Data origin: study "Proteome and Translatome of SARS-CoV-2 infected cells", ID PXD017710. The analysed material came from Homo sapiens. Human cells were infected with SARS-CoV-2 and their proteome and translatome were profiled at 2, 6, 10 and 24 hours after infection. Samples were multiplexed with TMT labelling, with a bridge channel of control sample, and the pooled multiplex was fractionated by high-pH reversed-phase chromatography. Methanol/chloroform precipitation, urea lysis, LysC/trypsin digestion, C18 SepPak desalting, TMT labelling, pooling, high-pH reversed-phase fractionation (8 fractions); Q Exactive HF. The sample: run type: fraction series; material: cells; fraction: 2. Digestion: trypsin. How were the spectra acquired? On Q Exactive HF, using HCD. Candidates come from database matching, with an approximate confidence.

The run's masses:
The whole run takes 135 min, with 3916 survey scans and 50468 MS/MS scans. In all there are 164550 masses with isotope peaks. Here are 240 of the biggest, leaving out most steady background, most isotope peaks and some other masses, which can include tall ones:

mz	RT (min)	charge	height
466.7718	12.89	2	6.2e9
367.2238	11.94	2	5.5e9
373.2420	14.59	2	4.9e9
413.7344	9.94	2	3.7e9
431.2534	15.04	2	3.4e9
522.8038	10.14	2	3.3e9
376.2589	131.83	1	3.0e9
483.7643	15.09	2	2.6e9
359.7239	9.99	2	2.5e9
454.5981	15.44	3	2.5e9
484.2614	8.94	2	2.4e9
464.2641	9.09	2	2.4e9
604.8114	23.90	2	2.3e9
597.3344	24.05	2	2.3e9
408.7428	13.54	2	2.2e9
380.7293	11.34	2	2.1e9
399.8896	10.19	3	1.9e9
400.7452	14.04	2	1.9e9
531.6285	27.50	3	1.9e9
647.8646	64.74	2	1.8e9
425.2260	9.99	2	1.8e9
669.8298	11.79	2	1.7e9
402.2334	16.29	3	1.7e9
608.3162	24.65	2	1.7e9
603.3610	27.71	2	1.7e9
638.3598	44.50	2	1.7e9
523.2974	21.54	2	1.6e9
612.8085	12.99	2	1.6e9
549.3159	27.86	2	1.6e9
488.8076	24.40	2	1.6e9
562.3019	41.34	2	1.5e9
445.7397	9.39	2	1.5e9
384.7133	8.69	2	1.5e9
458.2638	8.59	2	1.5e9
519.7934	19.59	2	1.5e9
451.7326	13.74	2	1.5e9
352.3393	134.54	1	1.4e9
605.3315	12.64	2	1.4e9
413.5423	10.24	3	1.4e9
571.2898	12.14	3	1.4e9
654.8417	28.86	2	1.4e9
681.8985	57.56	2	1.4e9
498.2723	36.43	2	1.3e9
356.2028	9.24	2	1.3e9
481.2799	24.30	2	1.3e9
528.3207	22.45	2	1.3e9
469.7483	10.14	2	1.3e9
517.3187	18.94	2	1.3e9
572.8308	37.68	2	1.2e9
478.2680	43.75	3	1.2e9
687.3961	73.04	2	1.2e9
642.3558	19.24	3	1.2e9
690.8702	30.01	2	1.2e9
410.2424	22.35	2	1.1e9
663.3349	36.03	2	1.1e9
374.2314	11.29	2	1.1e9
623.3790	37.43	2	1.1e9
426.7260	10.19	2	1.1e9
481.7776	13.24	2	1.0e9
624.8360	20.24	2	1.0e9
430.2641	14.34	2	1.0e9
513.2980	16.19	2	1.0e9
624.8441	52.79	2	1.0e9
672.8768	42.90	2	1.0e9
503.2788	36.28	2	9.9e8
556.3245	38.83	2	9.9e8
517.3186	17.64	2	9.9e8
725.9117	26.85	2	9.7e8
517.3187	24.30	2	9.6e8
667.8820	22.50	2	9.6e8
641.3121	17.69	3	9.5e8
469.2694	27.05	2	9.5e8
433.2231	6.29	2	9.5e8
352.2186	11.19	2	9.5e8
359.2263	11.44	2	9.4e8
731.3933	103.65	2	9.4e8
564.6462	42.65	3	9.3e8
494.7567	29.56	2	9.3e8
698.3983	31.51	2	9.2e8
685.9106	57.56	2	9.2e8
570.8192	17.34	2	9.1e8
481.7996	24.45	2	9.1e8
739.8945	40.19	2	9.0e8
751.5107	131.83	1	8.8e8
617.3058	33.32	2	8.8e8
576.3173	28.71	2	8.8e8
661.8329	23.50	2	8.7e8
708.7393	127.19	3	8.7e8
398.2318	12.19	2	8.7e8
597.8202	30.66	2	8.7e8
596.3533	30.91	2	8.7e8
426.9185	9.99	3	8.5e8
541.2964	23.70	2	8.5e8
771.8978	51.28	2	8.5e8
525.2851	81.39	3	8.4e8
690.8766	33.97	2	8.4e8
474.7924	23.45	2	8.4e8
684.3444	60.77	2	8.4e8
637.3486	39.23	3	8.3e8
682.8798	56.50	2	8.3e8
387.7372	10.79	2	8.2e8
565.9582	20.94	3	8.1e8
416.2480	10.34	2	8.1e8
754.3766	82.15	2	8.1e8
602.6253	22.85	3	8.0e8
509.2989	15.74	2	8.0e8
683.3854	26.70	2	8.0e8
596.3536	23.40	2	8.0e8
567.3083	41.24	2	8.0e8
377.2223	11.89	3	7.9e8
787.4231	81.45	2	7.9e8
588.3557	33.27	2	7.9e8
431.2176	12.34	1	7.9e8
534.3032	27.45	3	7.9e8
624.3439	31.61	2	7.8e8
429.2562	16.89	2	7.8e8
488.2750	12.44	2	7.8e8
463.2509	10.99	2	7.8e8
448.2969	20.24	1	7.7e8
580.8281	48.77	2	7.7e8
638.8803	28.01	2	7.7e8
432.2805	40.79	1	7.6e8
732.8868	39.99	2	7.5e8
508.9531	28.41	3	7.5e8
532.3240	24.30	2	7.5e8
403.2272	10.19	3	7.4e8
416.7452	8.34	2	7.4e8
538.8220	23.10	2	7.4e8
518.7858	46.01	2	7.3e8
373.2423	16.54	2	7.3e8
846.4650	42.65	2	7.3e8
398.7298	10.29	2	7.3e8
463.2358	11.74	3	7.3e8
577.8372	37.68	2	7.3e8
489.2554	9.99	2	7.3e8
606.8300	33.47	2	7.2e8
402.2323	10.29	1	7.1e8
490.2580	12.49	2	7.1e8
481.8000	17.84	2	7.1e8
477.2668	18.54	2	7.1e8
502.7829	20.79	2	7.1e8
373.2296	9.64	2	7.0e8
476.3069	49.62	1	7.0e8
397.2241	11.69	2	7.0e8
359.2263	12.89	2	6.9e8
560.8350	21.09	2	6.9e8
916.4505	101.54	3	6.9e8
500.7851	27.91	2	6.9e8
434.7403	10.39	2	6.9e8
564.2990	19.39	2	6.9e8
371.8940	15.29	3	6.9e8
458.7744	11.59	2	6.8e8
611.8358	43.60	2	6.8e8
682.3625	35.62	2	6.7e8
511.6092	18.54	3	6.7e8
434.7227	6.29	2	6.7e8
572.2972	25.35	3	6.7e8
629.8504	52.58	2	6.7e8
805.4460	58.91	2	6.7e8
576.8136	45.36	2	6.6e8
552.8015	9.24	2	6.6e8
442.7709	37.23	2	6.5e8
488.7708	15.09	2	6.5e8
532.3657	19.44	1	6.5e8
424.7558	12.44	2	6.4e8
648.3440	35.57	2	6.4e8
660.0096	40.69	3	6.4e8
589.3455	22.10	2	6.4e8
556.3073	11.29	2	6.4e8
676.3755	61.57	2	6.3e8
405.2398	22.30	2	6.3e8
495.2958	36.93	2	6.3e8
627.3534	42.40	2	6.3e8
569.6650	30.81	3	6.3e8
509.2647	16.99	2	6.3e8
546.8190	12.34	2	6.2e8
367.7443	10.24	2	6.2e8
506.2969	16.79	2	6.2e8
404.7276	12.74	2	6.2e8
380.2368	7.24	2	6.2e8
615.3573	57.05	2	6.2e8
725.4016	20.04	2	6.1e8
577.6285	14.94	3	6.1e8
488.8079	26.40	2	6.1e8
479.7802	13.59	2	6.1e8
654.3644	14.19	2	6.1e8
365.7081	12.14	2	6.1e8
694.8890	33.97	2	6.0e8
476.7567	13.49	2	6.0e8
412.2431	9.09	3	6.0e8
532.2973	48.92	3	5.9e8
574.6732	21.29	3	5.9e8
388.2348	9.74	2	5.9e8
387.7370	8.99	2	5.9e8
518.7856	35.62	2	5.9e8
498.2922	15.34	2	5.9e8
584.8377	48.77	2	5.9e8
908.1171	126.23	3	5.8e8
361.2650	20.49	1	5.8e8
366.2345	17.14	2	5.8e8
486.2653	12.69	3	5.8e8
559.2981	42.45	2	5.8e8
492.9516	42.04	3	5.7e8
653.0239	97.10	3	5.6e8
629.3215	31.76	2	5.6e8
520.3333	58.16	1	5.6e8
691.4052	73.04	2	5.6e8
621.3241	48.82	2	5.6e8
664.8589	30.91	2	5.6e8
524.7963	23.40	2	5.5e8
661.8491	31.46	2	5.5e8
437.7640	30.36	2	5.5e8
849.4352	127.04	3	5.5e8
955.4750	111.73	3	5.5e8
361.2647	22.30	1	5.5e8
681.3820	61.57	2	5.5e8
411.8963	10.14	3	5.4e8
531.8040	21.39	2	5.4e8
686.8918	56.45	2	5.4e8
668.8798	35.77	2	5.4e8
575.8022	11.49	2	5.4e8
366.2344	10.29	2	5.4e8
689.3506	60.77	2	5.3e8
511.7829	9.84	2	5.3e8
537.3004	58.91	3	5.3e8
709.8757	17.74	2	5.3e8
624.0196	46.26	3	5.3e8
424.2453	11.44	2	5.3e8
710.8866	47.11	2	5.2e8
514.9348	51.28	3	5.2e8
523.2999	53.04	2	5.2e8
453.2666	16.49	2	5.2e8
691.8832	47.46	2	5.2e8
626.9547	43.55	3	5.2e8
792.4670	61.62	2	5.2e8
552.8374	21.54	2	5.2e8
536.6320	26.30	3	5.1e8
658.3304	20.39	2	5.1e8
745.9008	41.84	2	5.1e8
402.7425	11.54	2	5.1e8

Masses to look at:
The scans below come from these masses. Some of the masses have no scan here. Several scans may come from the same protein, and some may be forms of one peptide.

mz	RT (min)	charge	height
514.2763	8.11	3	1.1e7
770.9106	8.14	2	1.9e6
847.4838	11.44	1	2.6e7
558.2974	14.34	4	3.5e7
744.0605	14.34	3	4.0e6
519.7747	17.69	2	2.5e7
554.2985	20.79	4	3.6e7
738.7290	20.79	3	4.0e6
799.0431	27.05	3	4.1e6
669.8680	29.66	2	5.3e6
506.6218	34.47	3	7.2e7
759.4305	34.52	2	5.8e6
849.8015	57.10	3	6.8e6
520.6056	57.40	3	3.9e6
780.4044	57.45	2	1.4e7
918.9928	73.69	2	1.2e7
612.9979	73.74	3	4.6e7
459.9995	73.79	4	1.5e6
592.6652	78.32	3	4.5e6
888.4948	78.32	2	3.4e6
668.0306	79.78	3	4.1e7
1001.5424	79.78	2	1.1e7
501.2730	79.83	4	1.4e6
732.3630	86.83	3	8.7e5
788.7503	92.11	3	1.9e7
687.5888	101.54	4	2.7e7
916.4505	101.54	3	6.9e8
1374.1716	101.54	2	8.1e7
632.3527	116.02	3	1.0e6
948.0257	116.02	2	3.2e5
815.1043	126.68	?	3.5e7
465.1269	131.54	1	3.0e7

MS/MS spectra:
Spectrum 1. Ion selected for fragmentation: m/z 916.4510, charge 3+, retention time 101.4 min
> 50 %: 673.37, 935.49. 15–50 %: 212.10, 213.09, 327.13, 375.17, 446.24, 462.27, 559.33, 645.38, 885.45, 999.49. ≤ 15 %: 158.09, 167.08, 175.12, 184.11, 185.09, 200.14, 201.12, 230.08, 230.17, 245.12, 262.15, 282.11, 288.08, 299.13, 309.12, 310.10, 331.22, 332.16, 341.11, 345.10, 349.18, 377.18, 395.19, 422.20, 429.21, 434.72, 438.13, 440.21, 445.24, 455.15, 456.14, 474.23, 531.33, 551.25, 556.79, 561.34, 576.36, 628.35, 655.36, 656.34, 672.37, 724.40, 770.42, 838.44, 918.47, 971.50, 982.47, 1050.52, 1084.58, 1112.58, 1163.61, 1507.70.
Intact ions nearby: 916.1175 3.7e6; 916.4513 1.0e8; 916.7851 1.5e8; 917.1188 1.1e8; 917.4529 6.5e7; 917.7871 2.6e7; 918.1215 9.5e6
Interpreted peaks:
158.09 y1-NH3
175.12 y1
184.11 internal NP-CO
185.09 internal PD-CO
201.12 internal LS
212.10 internal NP
213.09 internal PD
230.08 internal DN
230.17 cleaved tag
245.12 y2-NH3
262.15 y2
288.08 internal GDD
327.13 internal NPD
331.22 b1
332.16 y3-NH3
345.10 internal GGDD
349.18 y3
375.17 internal PNY
377.18 internal NYV
440.21 internal DLNP
445.24 y4-NH3
446.24 b2
462.27 y4
474.23 internal PNYV
531.33 a3
559.33 b3
561.34 y5
645.38 a4
655.36 b4-H2O
656.34 b4-NH3
673.37 b4
724.40 y6
770.42 b5
838.44 y7
885.45 b6
918.47 y8-NH3
935.49 y8
971.50 a7
982.47 b7-NH3
999.49 b7
1050.52 y9
1084.58 a8
1112.58 b8
1163.61 y10
1507.70 y14
Best hit: (tmt)-TDLNPDNLQGGDDLDPNYVLSSR (99%)

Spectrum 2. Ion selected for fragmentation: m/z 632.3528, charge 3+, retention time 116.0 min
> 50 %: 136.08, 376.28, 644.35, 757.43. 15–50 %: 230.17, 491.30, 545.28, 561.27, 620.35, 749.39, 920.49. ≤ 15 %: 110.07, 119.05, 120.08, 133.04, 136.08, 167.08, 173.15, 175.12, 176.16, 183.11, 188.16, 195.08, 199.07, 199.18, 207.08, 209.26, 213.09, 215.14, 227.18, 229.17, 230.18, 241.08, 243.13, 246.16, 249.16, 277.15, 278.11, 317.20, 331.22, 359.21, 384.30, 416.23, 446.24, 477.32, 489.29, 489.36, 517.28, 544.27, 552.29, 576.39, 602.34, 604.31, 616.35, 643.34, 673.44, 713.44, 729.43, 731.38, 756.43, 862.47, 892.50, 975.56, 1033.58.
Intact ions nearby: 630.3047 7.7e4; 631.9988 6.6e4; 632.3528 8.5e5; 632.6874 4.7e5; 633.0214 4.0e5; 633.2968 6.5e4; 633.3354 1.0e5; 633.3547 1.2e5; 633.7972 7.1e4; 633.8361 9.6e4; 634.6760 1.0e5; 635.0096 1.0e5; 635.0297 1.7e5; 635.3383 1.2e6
Interpreted peaks:
136.08 Imm-Y
199.18 internal II-CO
215.14 internal IE-CO
227.18 internal II
230.17 cleaved tag
243.13 internal IE
246.16 y2^2+
249.16 internal LY-CO
277.15 internal LY
331.22 a1
359.21 b1
376.28 y1
416.23 b2
491.30 y2
517.28 a3
545.28 b3
602.34 y3-H2O
616.35 a4
620.35 y3
644.35 b4
729.43 a5
731.38 y4-H2O
749.39 y4
757.43 b5
862.47 y5
892.50 a6
920.49 b6
975.56 y6
1033.58 b7
Best hit: (tmt)-EGEVLYIIEEDK(tmt) (99%)

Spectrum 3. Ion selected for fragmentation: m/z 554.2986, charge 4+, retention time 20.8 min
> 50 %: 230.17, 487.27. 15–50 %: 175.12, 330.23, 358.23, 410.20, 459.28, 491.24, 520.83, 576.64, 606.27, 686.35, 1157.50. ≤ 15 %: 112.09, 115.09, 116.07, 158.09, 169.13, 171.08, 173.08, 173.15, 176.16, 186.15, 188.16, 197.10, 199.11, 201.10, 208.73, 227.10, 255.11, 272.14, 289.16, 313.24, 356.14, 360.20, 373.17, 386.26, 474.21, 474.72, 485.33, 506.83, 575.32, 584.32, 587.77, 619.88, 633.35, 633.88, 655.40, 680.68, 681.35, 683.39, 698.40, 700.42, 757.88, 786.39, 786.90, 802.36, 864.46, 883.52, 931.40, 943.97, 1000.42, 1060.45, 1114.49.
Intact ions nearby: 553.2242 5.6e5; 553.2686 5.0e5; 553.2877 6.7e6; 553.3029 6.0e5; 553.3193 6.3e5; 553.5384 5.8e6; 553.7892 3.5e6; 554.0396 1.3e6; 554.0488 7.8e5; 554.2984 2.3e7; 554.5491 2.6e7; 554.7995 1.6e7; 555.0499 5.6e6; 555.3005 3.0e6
Interpreted peaks:
112.09 Imm-R-NH3
158.09 y1-NH3
175.12 y1
199.11 internal EP-CO
227.10 internal EP
230.17 cleaved tag
272.14 y2-NH3
289.16 y2
330.23 a1
356.14 internal PEE
358.23 b1
360.20 y3
373.17 y6-NH3^2+
410.20 y7^2+
459.28 a2
474.21 y4-NH3
474.72 y8^2+
487.27 b2
491.24 y4
520.83 b5^2+
575.32 b11^3+
576.64 y13^3+
584.32 b3
587.77 y10^2+
606.27 y5
633.88 b7^2+
655.40 a4
683.39 b4
698.40 b8^2+
757.88 y11-NH3^2+
802.36 y7-NH3
864.46 y13^2+
931.40 y8-NH3
1060.45 y9-NH3
1157.50 y10-NH3
Best hit: (tmt)-QEPVK(tmt)PEEGRDMANR (99%)

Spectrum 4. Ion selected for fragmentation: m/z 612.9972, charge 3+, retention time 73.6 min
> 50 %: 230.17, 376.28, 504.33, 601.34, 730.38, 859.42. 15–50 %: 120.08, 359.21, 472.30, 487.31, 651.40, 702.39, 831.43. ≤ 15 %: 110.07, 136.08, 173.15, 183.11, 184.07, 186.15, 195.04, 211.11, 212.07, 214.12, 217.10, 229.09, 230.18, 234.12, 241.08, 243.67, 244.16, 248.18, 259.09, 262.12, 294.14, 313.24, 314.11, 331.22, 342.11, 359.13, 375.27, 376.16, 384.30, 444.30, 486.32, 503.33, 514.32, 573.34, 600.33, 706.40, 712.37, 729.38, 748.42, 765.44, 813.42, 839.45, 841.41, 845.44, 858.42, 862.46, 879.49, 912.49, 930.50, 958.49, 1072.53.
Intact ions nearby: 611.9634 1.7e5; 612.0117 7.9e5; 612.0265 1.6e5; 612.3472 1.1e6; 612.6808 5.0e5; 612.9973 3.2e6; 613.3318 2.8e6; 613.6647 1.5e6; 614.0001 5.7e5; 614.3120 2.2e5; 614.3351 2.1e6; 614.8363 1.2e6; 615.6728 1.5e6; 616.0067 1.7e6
Interpreted peaks:
120.08 Imm-F
214.12 internal VN
229.09 internal NN
230.17 cleaved tag
234.12 internal NF-CO
241.08 internal EE-H2O
244.16 y2-NH3^2+
259.09 internal EE
262.12 internal NF
331.22 a1
359.21 b1
376.16 internal NNF
376.28 y1
444.30 a2
472.30 b2
486.32 y2-H2O
487.31 y2-NH3
504.33 y2
573.34 a3
601.34 b3
651.40 y3
702.39 a4
712.37 b4-H2O
730.38 b4
748.42 y4-NH3
765.44 y4
831.43 a5
841.41 b5-H2O
859.42 b5
862.46 y5-NH3
879.49 y5
930.50 a6
958.49 b6
1072.53 b7
Best hit: (tmt)-ELEEEVNNFQK(tmt) (99%)

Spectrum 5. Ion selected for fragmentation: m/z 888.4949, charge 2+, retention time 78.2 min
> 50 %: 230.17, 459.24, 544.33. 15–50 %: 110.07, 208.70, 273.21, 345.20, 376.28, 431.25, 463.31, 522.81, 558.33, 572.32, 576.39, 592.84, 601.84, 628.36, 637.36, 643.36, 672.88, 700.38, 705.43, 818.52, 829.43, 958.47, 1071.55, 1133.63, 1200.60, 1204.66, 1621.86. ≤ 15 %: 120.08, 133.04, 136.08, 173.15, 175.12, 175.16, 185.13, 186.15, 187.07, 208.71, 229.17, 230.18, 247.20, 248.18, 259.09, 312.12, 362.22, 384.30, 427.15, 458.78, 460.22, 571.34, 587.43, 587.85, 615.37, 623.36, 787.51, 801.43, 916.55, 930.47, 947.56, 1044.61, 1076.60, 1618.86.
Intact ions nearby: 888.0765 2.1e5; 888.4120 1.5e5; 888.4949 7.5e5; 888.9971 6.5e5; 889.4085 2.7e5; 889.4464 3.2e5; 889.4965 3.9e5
Interpreted peaks:
185.13 internal IA
187.07 internal GE
230.17 cleaved tag
259.09 internal EE
345.20 b1
376.28 y1
431.25 a2
459.24 b2
463.31 y2
544.33 a3
572.32 b3
576.39 y3
615.37 a4
643.36 b4
700.38 b5
705.43 y4
801.43 a6
818.52 y5
829.43 b6
930.47 a7
947.56 y6
958.47 b7
1071.55 b8
1076.60 y7
1133.63 y8
1200.60 b9
1204.66 y9
Best hit: (tmt)-DNIAGEELELSK(tmt) (99%)

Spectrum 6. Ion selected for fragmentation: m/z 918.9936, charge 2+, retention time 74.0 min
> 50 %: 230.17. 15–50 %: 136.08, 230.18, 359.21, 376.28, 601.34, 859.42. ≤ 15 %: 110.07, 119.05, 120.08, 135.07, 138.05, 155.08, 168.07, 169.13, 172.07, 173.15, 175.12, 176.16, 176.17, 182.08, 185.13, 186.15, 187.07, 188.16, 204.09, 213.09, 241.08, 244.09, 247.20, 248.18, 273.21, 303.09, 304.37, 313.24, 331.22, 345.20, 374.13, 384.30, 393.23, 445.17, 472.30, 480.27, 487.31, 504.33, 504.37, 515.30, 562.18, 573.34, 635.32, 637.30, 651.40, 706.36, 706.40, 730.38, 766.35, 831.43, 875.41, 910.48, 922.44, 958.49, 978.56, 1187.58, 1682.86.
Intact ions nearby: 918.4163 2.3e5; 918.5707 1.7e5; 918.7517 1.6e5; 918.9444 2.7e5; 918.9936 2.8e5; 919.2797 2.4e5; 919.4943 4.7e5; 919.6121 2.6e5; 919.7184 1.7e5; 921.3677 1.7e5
The same neutral mass as scan 4, at another charge and at about the same time. Recurring here: scan 4's b2, b3, b4, b5, b6, y1, y2 and y3.
Interpreted peaks:
120.08 Imm-F
230.17 cleaved tag
331.22 a1
359.21 b1
376.28 y1
472.30 b2
487.31 y2-NH3
504.33 y2
573.34 a3
601.34 b3
651.40 y3
730.38 b4
831.43 a5
859.42 b5
910.48 precursor-NH3^2+
958.49 b6
978.56 y6
Best hit: (tmt)-ELEEEVNNFQK(tmt) (99%)

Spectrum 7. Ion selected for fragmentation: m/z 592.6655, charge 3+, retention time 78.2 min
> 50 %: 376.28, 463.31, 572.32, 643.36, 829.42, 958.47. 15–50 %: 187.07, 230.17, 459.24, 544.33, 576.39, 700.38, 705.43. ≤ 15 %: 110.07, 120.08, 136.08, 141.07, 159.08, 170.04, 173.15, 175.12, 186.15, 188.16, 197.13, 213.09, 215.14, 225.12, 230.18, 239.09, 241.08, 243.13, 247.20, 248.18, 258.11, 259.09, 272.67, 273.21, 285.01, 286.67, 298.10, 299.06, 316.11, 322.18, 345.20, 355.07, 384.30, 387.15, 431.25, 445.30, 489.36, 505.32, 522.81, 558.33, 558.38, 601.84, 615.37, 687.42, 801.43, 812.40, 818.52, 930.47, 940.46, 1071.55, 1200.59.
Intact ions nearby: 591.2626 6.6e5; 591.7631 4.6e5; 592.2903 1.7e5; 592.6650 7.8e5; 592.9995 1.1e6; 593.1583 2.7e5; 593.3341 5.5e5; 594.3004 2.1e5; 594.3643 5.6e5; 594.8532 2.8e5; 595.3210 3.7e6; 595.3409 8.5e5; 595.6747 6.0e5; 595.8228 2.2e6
Same neutral mass as scan 5, in a different charge state and at about the same time. Shared peaks include scan 5's b7, b8, b9, y1, y2, y3, y4 and y5.
Interpreted peaks:
159.08 internal GE-CO
187.07 internal GE
215.14 internal EL-CO
225.12 internal EL-H2O
230.17 cleaved tag
241.08 internal EE-H2O
243.13 internal EL
258.11 internal AGE
259.09 internal EE
298.10 internal GEE-H2O
316.11 internal GEE
345.20 b1
376.28 y1
387.15 internal AGEE
431.25 a2
445.30 y2-H2O
459.24 b2
463.31 y2
544.33 a3
558.38 y3-H2O
572.32 b3
576.39 y3
615.37 a4
643.36 b4
687.42 y4-H2O
700.38 b5
705.43 y4
801.43 a6
812.40 b6-NH3
818.52 y5
829.42 b6
930.47 a7
940.46 b7-H2O
958.47 b7
1071.55 b8
1200.59 b9
Best hit: (tmt)-DNIAGEELELSK(tmt) (99%)

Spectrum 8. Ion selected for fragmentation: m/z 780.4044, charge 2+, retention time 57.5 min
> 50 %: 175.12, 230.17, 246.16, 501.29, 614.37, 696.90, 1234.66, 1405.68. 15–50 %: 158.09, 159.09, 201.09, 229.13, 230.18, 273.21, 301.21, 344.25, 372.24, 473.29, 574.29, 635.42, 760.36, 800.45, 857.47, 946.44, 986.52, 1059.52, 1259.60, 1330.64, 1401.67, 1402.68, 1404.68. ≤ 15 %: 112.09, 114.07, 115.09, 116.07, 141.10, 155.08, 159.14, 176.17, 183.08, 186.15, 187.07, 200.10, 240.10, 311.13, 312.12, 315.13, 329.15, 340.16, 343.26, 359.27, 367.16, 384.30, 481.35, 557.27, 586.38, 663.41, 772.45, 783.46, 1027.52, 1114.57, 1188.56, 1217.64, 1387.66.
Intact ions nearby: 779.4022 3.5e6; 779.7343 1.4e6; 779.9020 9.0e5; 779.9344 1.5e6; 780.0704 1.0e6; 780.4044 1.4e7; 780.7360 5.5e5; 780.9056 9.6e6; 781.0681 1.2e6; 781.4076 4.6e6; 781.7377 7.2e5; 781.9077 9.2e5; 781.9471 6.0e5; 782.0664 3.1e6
Interpreted peaks:
112.09 Imm-R-NH3
158.09 y1-NH3
159.09 Imm-W
175.12 y1
183.08 internal AE-H2O
187.07 internal GE
200.10 internal QA
201.09 internal AE
229.13 y2-NH3
230.17 cleaved tag
246.16 y2
273.21 a1
301.21 b1
311.13 internal EQA-H2O
315.13 internal GEQ
329.15 internal EQA
344.25 a2
372.24 b2
473.29 a3
501.29 b3
557.27 y5-NH3
574.29 y5
586.38 a4
614.37 b4
760.36 y7
772.45 a5
800.45 b5
857.47 b6
946.44 y8
986.52 b7
1059.52 y9
1114.57 b8
1188.56 y10
1259.60 y11
Best hit: (tmt)-AAELWGEQAEAR (99%)

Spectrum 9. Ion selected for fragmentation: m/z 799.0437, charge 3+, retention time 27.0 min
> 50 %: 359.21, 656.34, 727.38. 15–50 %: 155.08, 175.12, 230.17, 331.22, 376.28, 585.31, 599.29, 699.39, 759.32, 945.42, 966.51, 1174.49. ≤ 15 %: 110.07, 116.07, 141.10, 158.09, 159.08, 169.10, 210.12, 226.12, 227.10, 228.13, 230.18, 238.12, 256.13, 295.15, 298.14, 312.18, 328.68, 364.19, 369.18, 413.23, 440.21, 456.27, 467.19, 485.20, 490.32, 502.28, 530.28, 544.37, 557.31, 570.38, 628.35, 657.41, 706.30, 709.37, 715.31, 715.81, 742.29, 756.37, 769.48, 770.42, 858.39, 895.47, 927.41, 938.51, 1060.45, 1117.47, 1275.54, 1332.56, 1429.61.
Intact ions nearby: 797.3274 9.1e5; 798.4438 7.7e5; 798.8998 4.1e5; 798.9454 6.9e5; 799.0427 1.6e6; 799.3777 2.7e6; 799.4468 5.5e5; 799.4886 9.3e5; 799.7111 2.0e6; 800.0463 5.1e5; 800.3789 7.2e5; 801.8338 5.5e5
Interpreted peaks:
110.07 Imm-H
141.10 internal AP-CO
155.08 internal PG
158.09 y1-NH3
159.08 internal GT
169.10 internal AP
175.12 y1
226.12 internal APG
227.10 internal PE
230.17 cleaved tag
238.12 internal PGT-H2O
256.13 internal PGT
295.15 y2-NH3
298.14 internal PEA
312.18 y2
331.22 a1
359.21 b1
369.18 internal PEAA
413.23 y3
440.21 internal PEAAA
456.27 b2
485.20 internal PGTGGD
557.31 a3
585.31 b3
599.29 y5
628.35 a4
656.34 b4
699.39 a5
706.30 y14-H2O^2+
709.37 b5-H2O
715.31 y14^2+
715.81 y14^2+ isotope
727.38 b5
742.29 y6-NH3
759.32 y6
858.39 y7
895.47 b7
927.41 y8-H2O
938.51 a8
945.42 y8
966.51 b8
1060.45 y9
1117.47 y10
1174.49 y11
1275.54 y12
1332.56 y13
1429.61 y14
Best hit: (tmt)-EPEAAAPAPGTGGDSVC(cam)GETHR (99%)

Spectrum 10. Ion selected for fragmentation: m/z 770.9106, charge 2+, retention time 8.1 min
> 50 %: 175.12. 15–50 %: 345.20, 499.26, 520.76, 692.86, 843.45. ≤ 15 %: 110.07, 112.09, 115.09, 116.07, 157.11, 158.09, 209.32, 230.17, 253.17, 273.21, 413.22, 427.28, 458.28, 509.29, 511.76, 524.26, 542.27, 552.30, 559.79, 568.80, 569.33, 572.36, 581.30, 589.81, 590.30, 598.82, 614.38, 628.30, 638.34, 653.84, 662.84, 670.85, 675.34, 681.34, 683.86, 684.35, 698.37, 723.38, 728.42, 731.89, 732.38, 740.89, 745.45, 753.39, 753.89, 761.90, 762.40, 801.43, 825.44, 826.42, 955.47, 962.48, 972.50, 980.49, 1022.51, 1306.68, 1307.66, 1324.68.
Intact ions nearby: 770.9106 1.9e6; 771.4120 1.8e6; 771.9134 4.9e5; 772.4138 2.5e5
Interpreted peaks:
110.07 Imm-H
112.09 Imm-R-NH3
157.11 y1-H2O
158.09 y1-NH3
175.12 y1
230.17 cleaved tag
345.20 b1
413.22 b5-H2O^2+
458.28 b2
499.26 internal LRND
524.26 internal EHTR
542.27 y8^2+
552.30 y4-NH3
569.33 y4
589.81 y9-H2O^2+
590.30 y9-NH3^2+
598.82 y9^2+
614.38 b3
675.34 b9-NH3^2+
681.34 y5-NH3
683.86 b9^2+
698.37 y5
728.42 b4
761.90 precursor-H2O^2+
762.40 precursor-NH3^2+
825.44 b5-H2O
826.42 b5-NH3
843.45 b5
955.47 b6-NH3
972.50 b6
Best hit: (tmt)-DLRNDEHTRR (99%)

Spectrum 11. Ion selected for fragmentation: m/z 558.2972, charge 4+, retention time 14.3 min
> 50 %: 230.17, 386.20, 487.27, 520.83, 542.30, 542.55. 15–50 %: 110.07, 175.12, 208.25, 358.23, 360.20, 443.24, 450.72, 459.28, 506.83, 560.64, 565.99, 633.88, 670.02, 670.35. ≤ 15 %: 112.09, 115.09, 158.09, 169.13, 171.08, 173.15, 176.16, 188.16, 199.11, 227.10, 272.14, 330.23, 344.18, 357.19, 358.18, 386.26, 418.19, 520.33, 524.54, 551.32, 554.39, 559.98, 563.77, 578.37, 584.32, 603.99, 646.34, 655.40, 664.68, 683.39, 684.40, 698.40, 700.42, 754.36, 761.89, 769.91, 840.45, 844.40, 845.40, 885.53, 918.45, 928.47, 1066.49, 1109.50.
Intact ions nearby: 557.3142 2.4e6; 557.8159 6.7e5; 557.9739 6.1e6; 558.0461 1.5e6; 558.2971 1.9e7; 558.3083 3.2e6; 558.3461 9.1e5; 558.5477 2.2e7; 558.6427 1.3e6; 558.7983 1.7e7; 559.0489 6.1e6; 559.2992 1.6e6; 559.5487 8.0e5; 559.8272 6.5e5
Relative to scan 3, this peptide measures about 15.99 Da heavier. Recurring here: that scan's b2, b3, b4, b5^2+, b7^2+, b8^2+, y1 and y3. Shifted by that mass, divided by the ion's charge: scan 3's y7^2+ to 418.19.
Interpreted peaks:
112.09 Imm-R-NH3
158.09 y1-NH3
175.12 y1
230.17 cleaved tag
272.14 y2-NH3
330.23 a1
358.23 b1
360.20 y3
386.20 y7-CH4SO^2+
418.19 y7^2+
443.24 y4-CH4SO
459.28 a2
487.27 b2
520.83 b5^2+
542.30 precursor-CH4SO^4+
542.55 precursor-CH4SO^4+ isotope
554.39 internal PVK(tmt)
584.32 b3
633.88 b7^2+
655.40 a4
683.39 b4
698.40 b8^2+
Best hit: (tmt)-QEPVK(tmt)PEEGRDM(ox)ANR (99%)

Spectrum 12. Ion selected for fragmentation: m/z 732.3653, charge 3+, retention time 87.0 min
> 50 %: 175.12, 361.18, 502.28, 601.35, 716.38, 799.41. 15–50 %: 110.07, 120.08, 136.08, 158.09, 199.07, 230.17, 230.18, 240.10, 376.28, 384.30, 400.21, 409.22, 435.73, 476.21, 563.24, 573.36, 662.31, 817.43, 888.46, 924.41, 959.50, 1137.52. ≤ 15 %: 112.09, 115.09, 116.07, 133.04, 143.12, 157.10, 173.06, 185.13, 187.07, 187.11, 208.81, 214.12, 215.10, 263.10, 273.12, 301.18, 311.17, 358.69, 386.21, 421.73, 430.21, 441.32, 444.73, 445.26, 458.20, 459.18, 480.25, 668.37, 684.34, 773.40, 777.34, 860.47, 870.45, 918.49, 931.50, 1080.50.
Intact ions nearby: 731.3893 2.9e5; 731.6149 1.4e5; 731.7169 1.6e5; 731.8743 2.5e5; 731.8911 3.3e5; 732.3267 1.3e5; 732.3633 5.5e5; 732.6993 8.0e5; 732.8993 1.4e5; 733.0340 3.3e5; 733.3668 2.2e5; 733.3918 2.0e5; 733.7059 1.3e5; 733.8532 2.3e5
Interpreted peaks:
112.09 Imm-R-NH3
120.08 Imm-F
157.10 internal GV
158.09 y1-NH3
175.12 y1
187.07 internal N(deam)A
187.11 internal VS
214.12 internal GGV
215.10 internal VD
230.17 cleaved tag
263.10 internal FD
273.12 y2-NH3
361.18 y3
445.26 b3
458.20 y4-H2O
459.18 y4-NH3
476.21 y4
502.28 b4
563.24 y5
573.36 a5
601.35 b5
662.31 y6
716.38 b6
777.34 y7
799.41 b7-H2O
817.43 b7
860.47 a8
870.45 b8-H2O
888.46 b8
924.41 y8
931.50 a9
959.50 b9
1080.50 y10
1137.52 y11
Best hit: (tmt)-GTGGVDTAAVGGVFDVSN(deam)ADR (99%)

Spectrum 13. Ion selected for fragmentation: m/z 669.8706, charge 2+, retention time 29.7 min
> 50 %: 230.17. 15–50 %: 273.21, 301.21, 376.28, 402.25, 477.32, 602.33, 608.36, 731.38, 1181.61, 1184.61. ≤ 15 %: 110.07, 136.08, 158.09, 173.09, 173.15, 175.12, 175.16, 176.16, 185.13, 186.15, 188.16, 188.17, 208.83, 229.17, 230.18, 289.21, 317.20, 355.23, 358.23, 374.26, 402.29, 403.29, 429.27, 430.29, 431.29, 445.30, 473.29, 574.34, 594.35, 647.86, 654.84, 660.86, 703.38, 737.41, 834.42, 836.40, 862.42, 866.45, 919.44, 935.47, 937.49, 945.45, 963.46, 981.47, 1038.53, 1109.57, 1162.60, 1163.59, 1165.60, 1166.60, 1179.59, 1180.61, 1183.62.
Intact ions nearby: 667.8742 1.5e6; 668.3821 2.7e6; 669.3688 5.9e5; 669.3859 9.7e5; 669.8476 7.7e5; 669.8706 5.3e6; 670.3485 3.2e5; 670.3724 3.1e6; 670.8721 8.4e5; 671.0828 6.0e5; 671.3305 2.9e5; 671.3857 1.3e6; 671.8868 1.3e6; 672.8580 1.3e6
Interpreted peaks:
173.09 internal TA
230.17 cleaved tag
273.21 a1
301.21 b1
374.26 a2
376.28 y1
402.25 b2
445.30 a3
473.29 b3
477.32 y2
574.34 a4
602.33 b4
608.36 y3
660.86 precursor-H2O^2+
703.38 a5
731.38 b5
737.41 y4
834.42 a6
862.42 b6
866.45 y5
935.47 a7
937.49 y6
945.45 b7-H2O
963.46 b7
1038.53 y7
Best hit: (tmt)-ATAEEMTK(tmt) (99%)

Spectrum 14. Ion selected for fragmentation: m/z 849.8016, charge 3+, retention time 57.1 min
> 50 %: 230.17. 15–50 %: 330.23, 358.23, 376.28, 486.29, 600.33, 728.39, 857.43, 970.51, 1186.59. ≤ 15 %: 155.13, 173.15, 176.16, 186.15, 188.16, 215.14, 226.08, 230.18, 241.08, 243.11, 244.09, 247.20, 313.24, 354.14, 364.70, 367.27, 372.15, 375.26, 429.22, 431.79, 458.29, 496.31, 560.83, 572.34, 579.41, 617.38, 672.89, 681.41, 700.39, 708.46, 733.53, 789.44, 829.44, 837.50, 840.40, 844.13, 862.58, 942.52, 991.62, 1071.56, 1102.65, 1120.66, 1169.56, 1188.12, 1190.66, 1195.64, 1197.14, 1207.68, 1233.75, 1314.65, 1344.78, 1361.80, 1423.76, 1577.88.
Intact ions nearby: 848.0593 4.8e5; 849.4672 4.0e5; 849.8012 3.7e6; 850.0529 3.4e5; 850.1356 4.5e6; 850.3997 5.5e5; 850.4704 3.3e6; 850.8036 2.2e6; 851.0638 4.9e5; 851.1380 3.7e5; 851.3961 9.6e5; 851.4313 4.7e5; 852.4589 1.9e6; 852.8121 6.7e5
Interpreted peaks:
215.14 internal IT
230.17 cleaved tag
243.11 internal QN
244.09 internal DQ
330.23 a1
354.14 internal NQE-H2O
358.23 b1
367.27 y2^2+
372.15 internal NQE
376.28 y1
431.79 y3^2+
458.29 a2
486.29 b2
496.31 y4^2+
560.83 y5^2+
572.34 a3
600.33 b3
617.38 y6^2+
672.89 y7-NH3^2+
681.41 y7^2+
700.39 a4
728.39 b4
733.53 y2
789.44 y9^2+
829.44 a5
840.40 b5-NH3
844.13 precursor-NH3^3+
857.43 b5
862.58 y3
942.52 a6
970.51 b6
991.62 y4
1071.56 b7
1102.65 y5-H2O
1120.66 y5
1169.56 b8-NH3
1186.59 b8
1233.75 y6
1314.65 b9
1344.78 y7-NH3
1361.80 y7
1577.88 y9
Best hit: (tmt)-QQNQEITDQLEEEK(tmt)K(tmt) (99%)

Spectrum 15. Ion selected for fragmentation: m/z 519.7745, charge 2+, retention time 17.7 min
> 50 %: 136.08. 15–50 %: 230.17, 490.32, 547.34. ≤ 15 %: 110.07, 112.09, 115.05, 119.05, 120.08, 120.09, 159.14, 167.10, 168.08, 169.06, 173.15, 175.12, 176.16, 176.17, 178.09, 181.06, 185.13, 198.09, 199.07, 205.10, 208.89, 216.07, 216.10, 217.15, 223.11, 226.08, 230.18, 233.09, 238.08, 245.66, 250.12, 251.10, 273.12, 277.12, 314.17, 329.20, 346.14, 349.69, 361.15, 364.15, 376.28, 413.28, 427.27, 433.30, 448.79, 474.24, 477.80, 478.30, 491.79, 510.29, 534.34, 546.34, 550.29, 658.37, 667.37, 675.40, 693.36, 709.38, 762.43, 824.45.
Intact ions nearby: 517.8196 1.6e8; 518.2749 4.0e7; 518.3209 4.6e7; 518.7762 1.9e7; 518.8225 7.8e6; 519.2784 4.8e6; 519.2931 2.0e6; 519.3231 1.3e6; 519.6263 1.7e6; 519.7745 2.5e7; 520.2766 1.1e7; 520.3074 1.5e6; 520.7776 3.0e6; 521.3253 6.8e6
Interpreted peaks:
115.05 internal GG
136.08 Imm-Y
198.09 internal SQ-H2O
216.10 internal SQ
223.11 internal YS-CO
230.17 cleaved tag
233.09 internal YS-H2O
251.10 internal YS
273.12 internal SQG
277.12 b2
346.14 b3-H2O
364.15 b3
376.28 y1
433.30 y2
490.32 y3
547.34 y4
658.37 y5-NH3
675.40 y5
762.43 y6
Best hit: (ac)-AYSQGGGK(tmt) (99%)

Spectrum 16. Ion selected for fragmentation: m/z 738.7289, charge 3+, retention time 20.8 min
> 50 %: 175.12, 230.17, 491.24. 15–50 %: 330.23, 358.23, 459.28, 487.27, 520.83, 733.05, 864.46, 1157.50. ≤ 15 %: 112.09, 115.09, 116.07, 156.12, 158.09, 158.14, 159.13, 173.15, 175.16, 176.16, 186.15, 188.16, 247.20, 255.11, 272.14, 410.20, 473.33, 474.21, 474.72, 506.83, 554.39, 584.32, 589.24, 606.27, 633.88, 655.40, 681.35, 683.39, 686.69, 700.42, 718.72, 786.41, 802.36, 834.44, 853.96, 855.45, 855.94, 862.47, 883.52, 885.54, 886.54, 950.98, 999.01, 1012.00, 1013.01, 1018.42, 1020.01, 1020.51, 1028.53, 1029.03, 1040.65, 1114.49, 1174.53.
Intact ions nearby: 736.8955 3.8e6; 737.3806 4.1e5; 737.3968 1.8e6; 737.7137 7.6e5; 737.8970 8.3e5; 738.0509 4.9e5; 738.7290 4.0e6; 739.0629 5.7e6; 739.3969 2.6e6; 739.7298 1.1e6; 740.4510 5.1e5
The same neutral mass as scan 3, in a different charge state and at about the same time. Recurring here: scan 3's b5^2+, b7^2+, y1, y4, y5, y7^2+, y8^2+ and y13^2+.
Interpreted peaks:
112.09 Imm-R-NH3
158.09 y1-NH3
175.12 y1
230.17 cleaved tag
272.14 y2-NH3
330.23 a1
358.23 b1
410.20 y7^2+
459.28 a2
474.21 y4-NH3
474.72 y8^2+
487.27 b2
491.24 y4
520.83 b5^2+
554.39 internal PVK(tmt)
584.32 b3
589.24 y5-NH3
606.27 y5
633.88 b7^2+
655.40 a4
683.39 b4
733.05 precursor-NH3^3+
802.36 y7-NH3
853.96 b11-NH3^2+
855.45 y13-H2O^2+
855.94 y13-NH3^2+
862.47 b11^2+
864.46 y13^2+
1040.65 b5
1157.50 y10-NH3
1174.53 y10
Best hit: (tmt)-QEPVK(tmt)PEEGRDMANR (99%)

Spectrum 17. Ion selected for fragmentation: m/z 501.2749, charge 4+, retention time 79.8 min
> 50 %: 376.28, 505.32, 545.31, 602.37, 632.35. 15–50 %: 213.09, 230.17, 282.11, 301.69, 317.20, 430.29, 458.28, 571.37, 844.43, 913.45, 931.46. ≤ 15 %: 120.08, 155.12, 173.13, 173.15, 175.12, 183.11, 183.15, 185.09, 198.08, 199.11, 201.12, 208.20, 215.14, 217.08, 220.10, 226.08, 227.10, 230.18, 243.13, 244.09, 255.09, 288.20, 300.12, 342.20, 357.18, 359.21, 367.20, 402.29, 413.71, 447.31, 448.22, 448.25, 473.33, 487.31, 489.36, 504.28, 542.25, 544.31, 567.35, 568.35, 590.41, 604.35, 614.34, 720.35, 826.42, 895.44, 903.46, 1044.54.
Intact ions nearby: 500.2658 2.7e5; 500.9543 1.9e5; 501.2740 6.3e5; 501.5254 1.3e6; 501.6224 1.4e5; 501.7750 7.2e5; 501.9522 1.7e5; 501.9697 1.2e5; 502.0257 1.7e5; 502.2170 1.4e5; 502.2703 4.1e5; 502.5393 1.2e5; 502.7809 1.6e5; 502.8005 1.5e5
Interpreted peaks:
173.13 internal SL-CO
183.11 internal SL-H2O
185.09 internal SP
199.11 internal PE-CO
201.12 internal SL
213.09 internal PD
215.14 internal LE-CO
226.08 internal EN-H2O
227.10 internal PE
230.17 cleaved tag
243.13 internal LE
244.09 internal EN
282.11 internal DSP-H2O
300.12 internal DSP
301.69 y3^2+
317.20 b1
357.18 internal LEN
376.28 y1
402.29 a2
430.29 b2
487.31 y2-H2O
505.32 y2
542.25 internal PDSLE
545.31 b3
602.37 y3
604.35 a4
614.34 b4-H2O
632.35 b4
826.42 b6-H2O
844.43 b6
903.46 a7
913.45 b7-H2O
931.46 b7
1044.54 b8
Best hit: (tmt)-SIDSPDSLENIPEK(tmt) (99%)

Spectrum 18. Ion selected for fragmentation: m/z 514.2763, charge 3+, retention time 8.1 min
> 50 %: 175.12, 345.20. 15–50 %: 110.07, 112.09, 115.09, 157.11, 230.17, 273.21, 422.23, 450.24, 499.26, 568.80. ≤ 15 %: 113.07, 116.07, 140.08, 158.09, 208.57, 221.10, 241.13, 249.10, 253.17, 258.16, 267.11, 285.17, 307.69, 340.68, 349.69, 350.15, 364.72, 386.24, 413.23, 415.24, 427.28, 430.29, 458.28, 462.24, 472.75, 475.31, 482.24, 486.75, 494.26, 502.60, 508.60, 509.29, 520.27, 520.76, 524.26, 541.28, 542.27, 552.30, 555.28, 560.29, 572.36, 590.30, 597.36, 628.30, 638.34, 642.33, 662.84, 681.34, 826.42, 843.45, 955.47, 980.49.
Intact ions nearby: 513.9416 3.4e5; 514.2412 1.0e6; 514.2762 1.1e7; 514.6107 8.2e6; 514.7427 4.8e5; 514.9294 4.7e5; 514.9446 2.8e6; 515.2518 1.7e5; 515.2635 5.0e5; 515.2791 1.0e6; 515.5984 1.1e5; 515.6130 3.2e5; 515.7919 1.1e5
Same neutral mass as scan 10, at another charge and at about the same time. Shared peaks include that scan's b1, b2, b5, y1 and y8^2+.
Interpreted peaks:
110.07 Imm-H
112.09 Imm-R-NH3
157.11 y1-H2O
158.09 y1-NH3
175.12 y1
230.17 cleaved tag
249.10 internal EH-H2O
258.16 internal TR
267.11 internal EH
285.17 y4^2+
307.69 b3^2+
340.68 y5-H2O^2+
345.20 b1
349.69 y5^2+
364.72 b4^2+
413.23 b5-H2O^2+
415.24 y3-NH3
422.23 b5^2+
430.29 a2
458.28 b2
486.75 b6^2+
499.26 internal LRND
508.60 precursor-NH3^3+
524.26 internal EHTR
542.27 y8^2+
552.30 y4-NH3
555.28 b7^2+
590.30 y9-NH3^2+
597.36 b3-NH3
681.34 y5-NH3
826.42 b5-NH3
843.45 b5
955.47 b6-NH3
Best hit: (tmt)-DLRNDEHTRR (99%)

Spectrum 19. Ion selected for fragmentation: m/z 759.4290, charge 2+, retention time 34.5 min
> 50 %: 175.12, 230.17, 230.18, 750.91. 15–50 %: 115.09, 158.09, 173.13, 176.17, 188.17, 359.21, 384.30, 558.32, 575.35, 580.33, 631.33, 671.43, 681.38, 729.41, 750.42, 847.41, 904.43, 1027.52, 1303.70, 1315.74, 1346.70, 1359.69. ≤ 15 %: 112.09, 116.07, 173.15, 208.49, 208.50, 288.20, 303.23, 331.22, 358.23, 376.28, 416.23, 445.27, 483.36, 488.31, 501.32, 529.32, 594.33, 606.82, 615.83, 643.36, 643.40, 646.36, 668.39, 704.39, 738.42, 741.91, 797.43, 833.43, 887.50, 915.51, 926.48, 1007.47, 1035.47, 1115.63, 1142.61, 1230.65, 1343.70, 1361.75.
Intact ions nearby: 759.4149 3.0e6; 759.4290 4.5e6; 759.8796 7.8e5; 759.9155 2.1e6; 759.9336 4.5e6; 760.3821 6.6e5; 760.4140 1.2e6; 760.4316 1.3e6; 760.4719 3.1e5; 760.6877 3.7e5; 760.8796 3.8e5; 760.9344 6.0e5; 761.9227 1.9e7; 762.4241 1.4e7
Interpreted peaks:
112.09 Imm-R-NH3
158.09 y1-NH3
175.12 y1
230.17 cleaved tag
288.20 y2
359.21 b1
416.23 b2
501.32 a3
529.32 b3
575.35 y5
580.33 y10^2+
606.82 b9-H2O^2+
615.83 b9^2+
668.39 b4-NH3
704.39 y6
750.42 precursor-H2O^2+
750.91 precursor-NH3^2+
797.43 b5-NH3
833.43 y7
926.48 b6-NH3
1027.52 b7-NH3
1142.61 y10-NH3
1230.65 b9
Best hit: (tmt)-EGIREETVSLR (99%)

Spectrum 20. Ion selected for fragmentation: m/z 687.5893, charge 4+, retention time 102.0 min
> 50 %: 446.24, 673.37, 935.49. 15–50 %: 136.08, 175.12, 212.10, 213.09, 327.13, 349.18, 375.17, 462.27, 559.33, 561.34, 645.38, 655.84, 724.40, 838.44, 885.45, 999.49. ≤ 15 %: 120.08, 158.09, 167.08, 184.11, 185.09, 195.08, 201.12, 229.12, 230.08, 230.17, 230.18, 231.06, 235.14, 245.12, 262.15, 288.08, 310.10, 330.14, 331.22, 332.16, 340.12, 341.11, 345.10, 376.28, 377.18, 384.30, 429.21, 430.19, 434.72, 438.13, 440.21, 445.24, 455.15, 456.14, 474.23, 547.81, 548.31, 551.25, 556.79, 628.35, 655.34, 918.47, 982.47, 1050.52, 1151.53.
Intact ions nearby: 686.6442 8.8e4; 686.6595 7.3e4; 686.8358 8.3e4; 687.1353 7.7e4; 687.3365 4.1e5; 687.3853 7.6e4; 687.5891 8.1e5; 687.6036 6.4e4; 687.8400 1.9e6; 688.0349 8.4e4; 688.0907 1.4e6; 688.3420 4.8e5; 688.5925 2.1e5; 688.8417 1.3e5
Same neutral mass as scan 1, at another charge. Shared peaks include that scan's y2, y3, y4, y5, y6, y7, y8 and y9.
Interpreted peaks:
136.08 Imm-Y
158.09 y1-NH3
175.12 y1
184.11 internal NP-CO
185.09 internal PD-CO
201.12 internal LS
212.10 internal NP
213.09 internal PD
229.12 internal DL
230.08 internal DN
230.17 cleaved tag
231.06 internal DD
245.12 y2-NH3
262.15 y2
288.08 internal GDD
327.13 internal NPD
331.22 b1
332.16 y3-NH3
345.10 internal GGDD
349.18 y3
375.17 internal PNY
377.18 internal NYV
440.21 internal DLNP
445.24 y4-NH3
446.24 b2
462.27 y4
474.23 internal PNYV
559.33 b3
561.34 y5
645.38 a4
673.37 b4
724.40 y6
838.44 y7
885.45 b6
918.47 y8-NH3
935.49 y8
982.47 b7-NH3
999.49 b7
1050.52 y9
Best hit: (tmt)-TDLNPDNLQGGDDLDPNYVLSSR (99%)

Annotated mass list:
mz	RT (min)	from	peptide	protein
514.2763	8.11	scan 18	(tmt)-DLRNDEHTRR	RHOA
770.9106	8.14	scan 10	(tmt)-DLRNDEHTRR	RHOA
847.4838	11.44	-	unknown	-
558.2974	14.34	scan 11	(tmt)-QEPVK(tmt)PEEGRDM(ox)ANR	RHOA
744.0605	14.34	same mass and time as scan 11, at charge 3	(tmt)-QEPVK(tmt)PEEGRDM(ox)ANR	RHOA
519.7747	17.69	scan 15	(ac)-AYSQGGGK(tmt)	HDAC2
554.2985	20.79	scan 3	(tmt)-QEPVK(tmt)PEEGRDMANR	RHOA
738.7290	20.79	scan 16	(tmt)-QEPVK(tmt)PEEGRDMANR	RHOA
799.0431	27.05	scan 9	(tmt)-EPEAAAPAPGTGGDSVC(cam)GETHR	GOLGA2
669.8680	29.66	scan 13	(tmt)-ATAEEMTK(tmt)	HDAC2
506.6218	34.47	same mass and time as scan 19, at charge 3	(tmt)-EGIREETVSLR	PSMB1
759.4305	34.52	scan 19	(tmt)-EGIREETVSLR	PSMB1
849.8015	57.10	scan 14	(tmt)-QQNQEITDQLEEEK(tmt)K(tmt)	GOLGA2
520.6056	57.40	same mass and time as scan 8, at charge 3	(tmt)-AAELWGEQAEAR	GOLGA2
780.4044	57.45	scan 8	(tmt)-AAELWGEQAEAR	GOLGA2
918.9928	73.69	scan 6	(tmt)-ELEEEVNNFQK(tmt)	SEPTIN11
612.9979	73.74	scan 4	(tmt)-ELEEEVNNFQK(tmt)	SEPTIN11
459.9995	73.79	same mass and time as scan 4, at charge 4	(tmt)-ELEEEVNNFQK(tmt)	SEPTIN11
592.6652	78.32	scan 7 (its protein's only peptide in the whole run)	(tmt)-DNIAGEELELSK(tmt)	COBL (rests on one peptide)
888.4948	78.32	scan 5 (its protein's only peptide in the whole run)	(tmt)-DNIAGEELELSK(tmt)	COBL (rests on one peptide)
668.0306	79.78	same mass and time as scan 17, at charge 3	(tmt)-SIDSPDSLENIPEK(tmt)	RHOA (or a close relative)
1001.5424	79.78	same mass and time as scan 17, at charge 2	(tmt)-SIDSPDSLENIPEK(tmt)	RHOA (or a close relative)
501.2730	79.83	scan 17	(tmt)-SIDSPDSLENIPEK(tmt)	RHOA (or a close relative)
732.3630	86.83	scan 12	(tmt)-GTGGVDTAAVGGVFDVSN(deam)ADR	CKB
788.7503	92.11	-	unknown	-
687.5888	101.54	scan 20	(tmt)-TDLNPDNLQGGDDLDPNYVLSSR	CKB
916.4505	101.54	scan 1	(tmt)-TDLNPDNLQGGDDLDPNYVLSSR	CKB
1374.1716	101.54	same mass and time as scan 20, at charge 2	(tmt)-TDLNPDNLQGGDDLDPNYVLSSR	CKB
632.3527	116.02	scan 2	(tmt)-EGEVLYIIEEDK(tmt)	FNBP1L
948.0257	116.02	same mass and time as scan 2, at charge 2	(tmt)-EGEVLYIIEEDK(tmt)	FNBP1L
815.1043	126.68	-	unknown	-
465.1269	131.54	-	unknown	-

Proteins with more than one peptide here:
- Scans 1, 12 and 20: 2 peptides of Creatine kinase B-type (CKB, P12277). These scans cover residues 108-130 and 321-341 of its 381 residues.
- Scans 3, 10, 11, 16, 17 and 18: 3 peptides of Transforming protein RhoA (RHOA, P61586). These scans cover residues 85-98, 120-129 and 136-150 of its 193 residues. 1 of the peptides could also come from a close relative.
- Scans 8, 9 and 14: 3 peptides of Golgin subfamily A member 2 (GOLGA2, Q08379). These scans cover residues 189-203, 510-521 and 778-799 of its 1002 residues.
- Scans 13 and 15: 2 peptides of Histone deacetylase 2 (HDAC2, Q92769). These scans cover residues 2-9 and 60-67 of its 488 residues.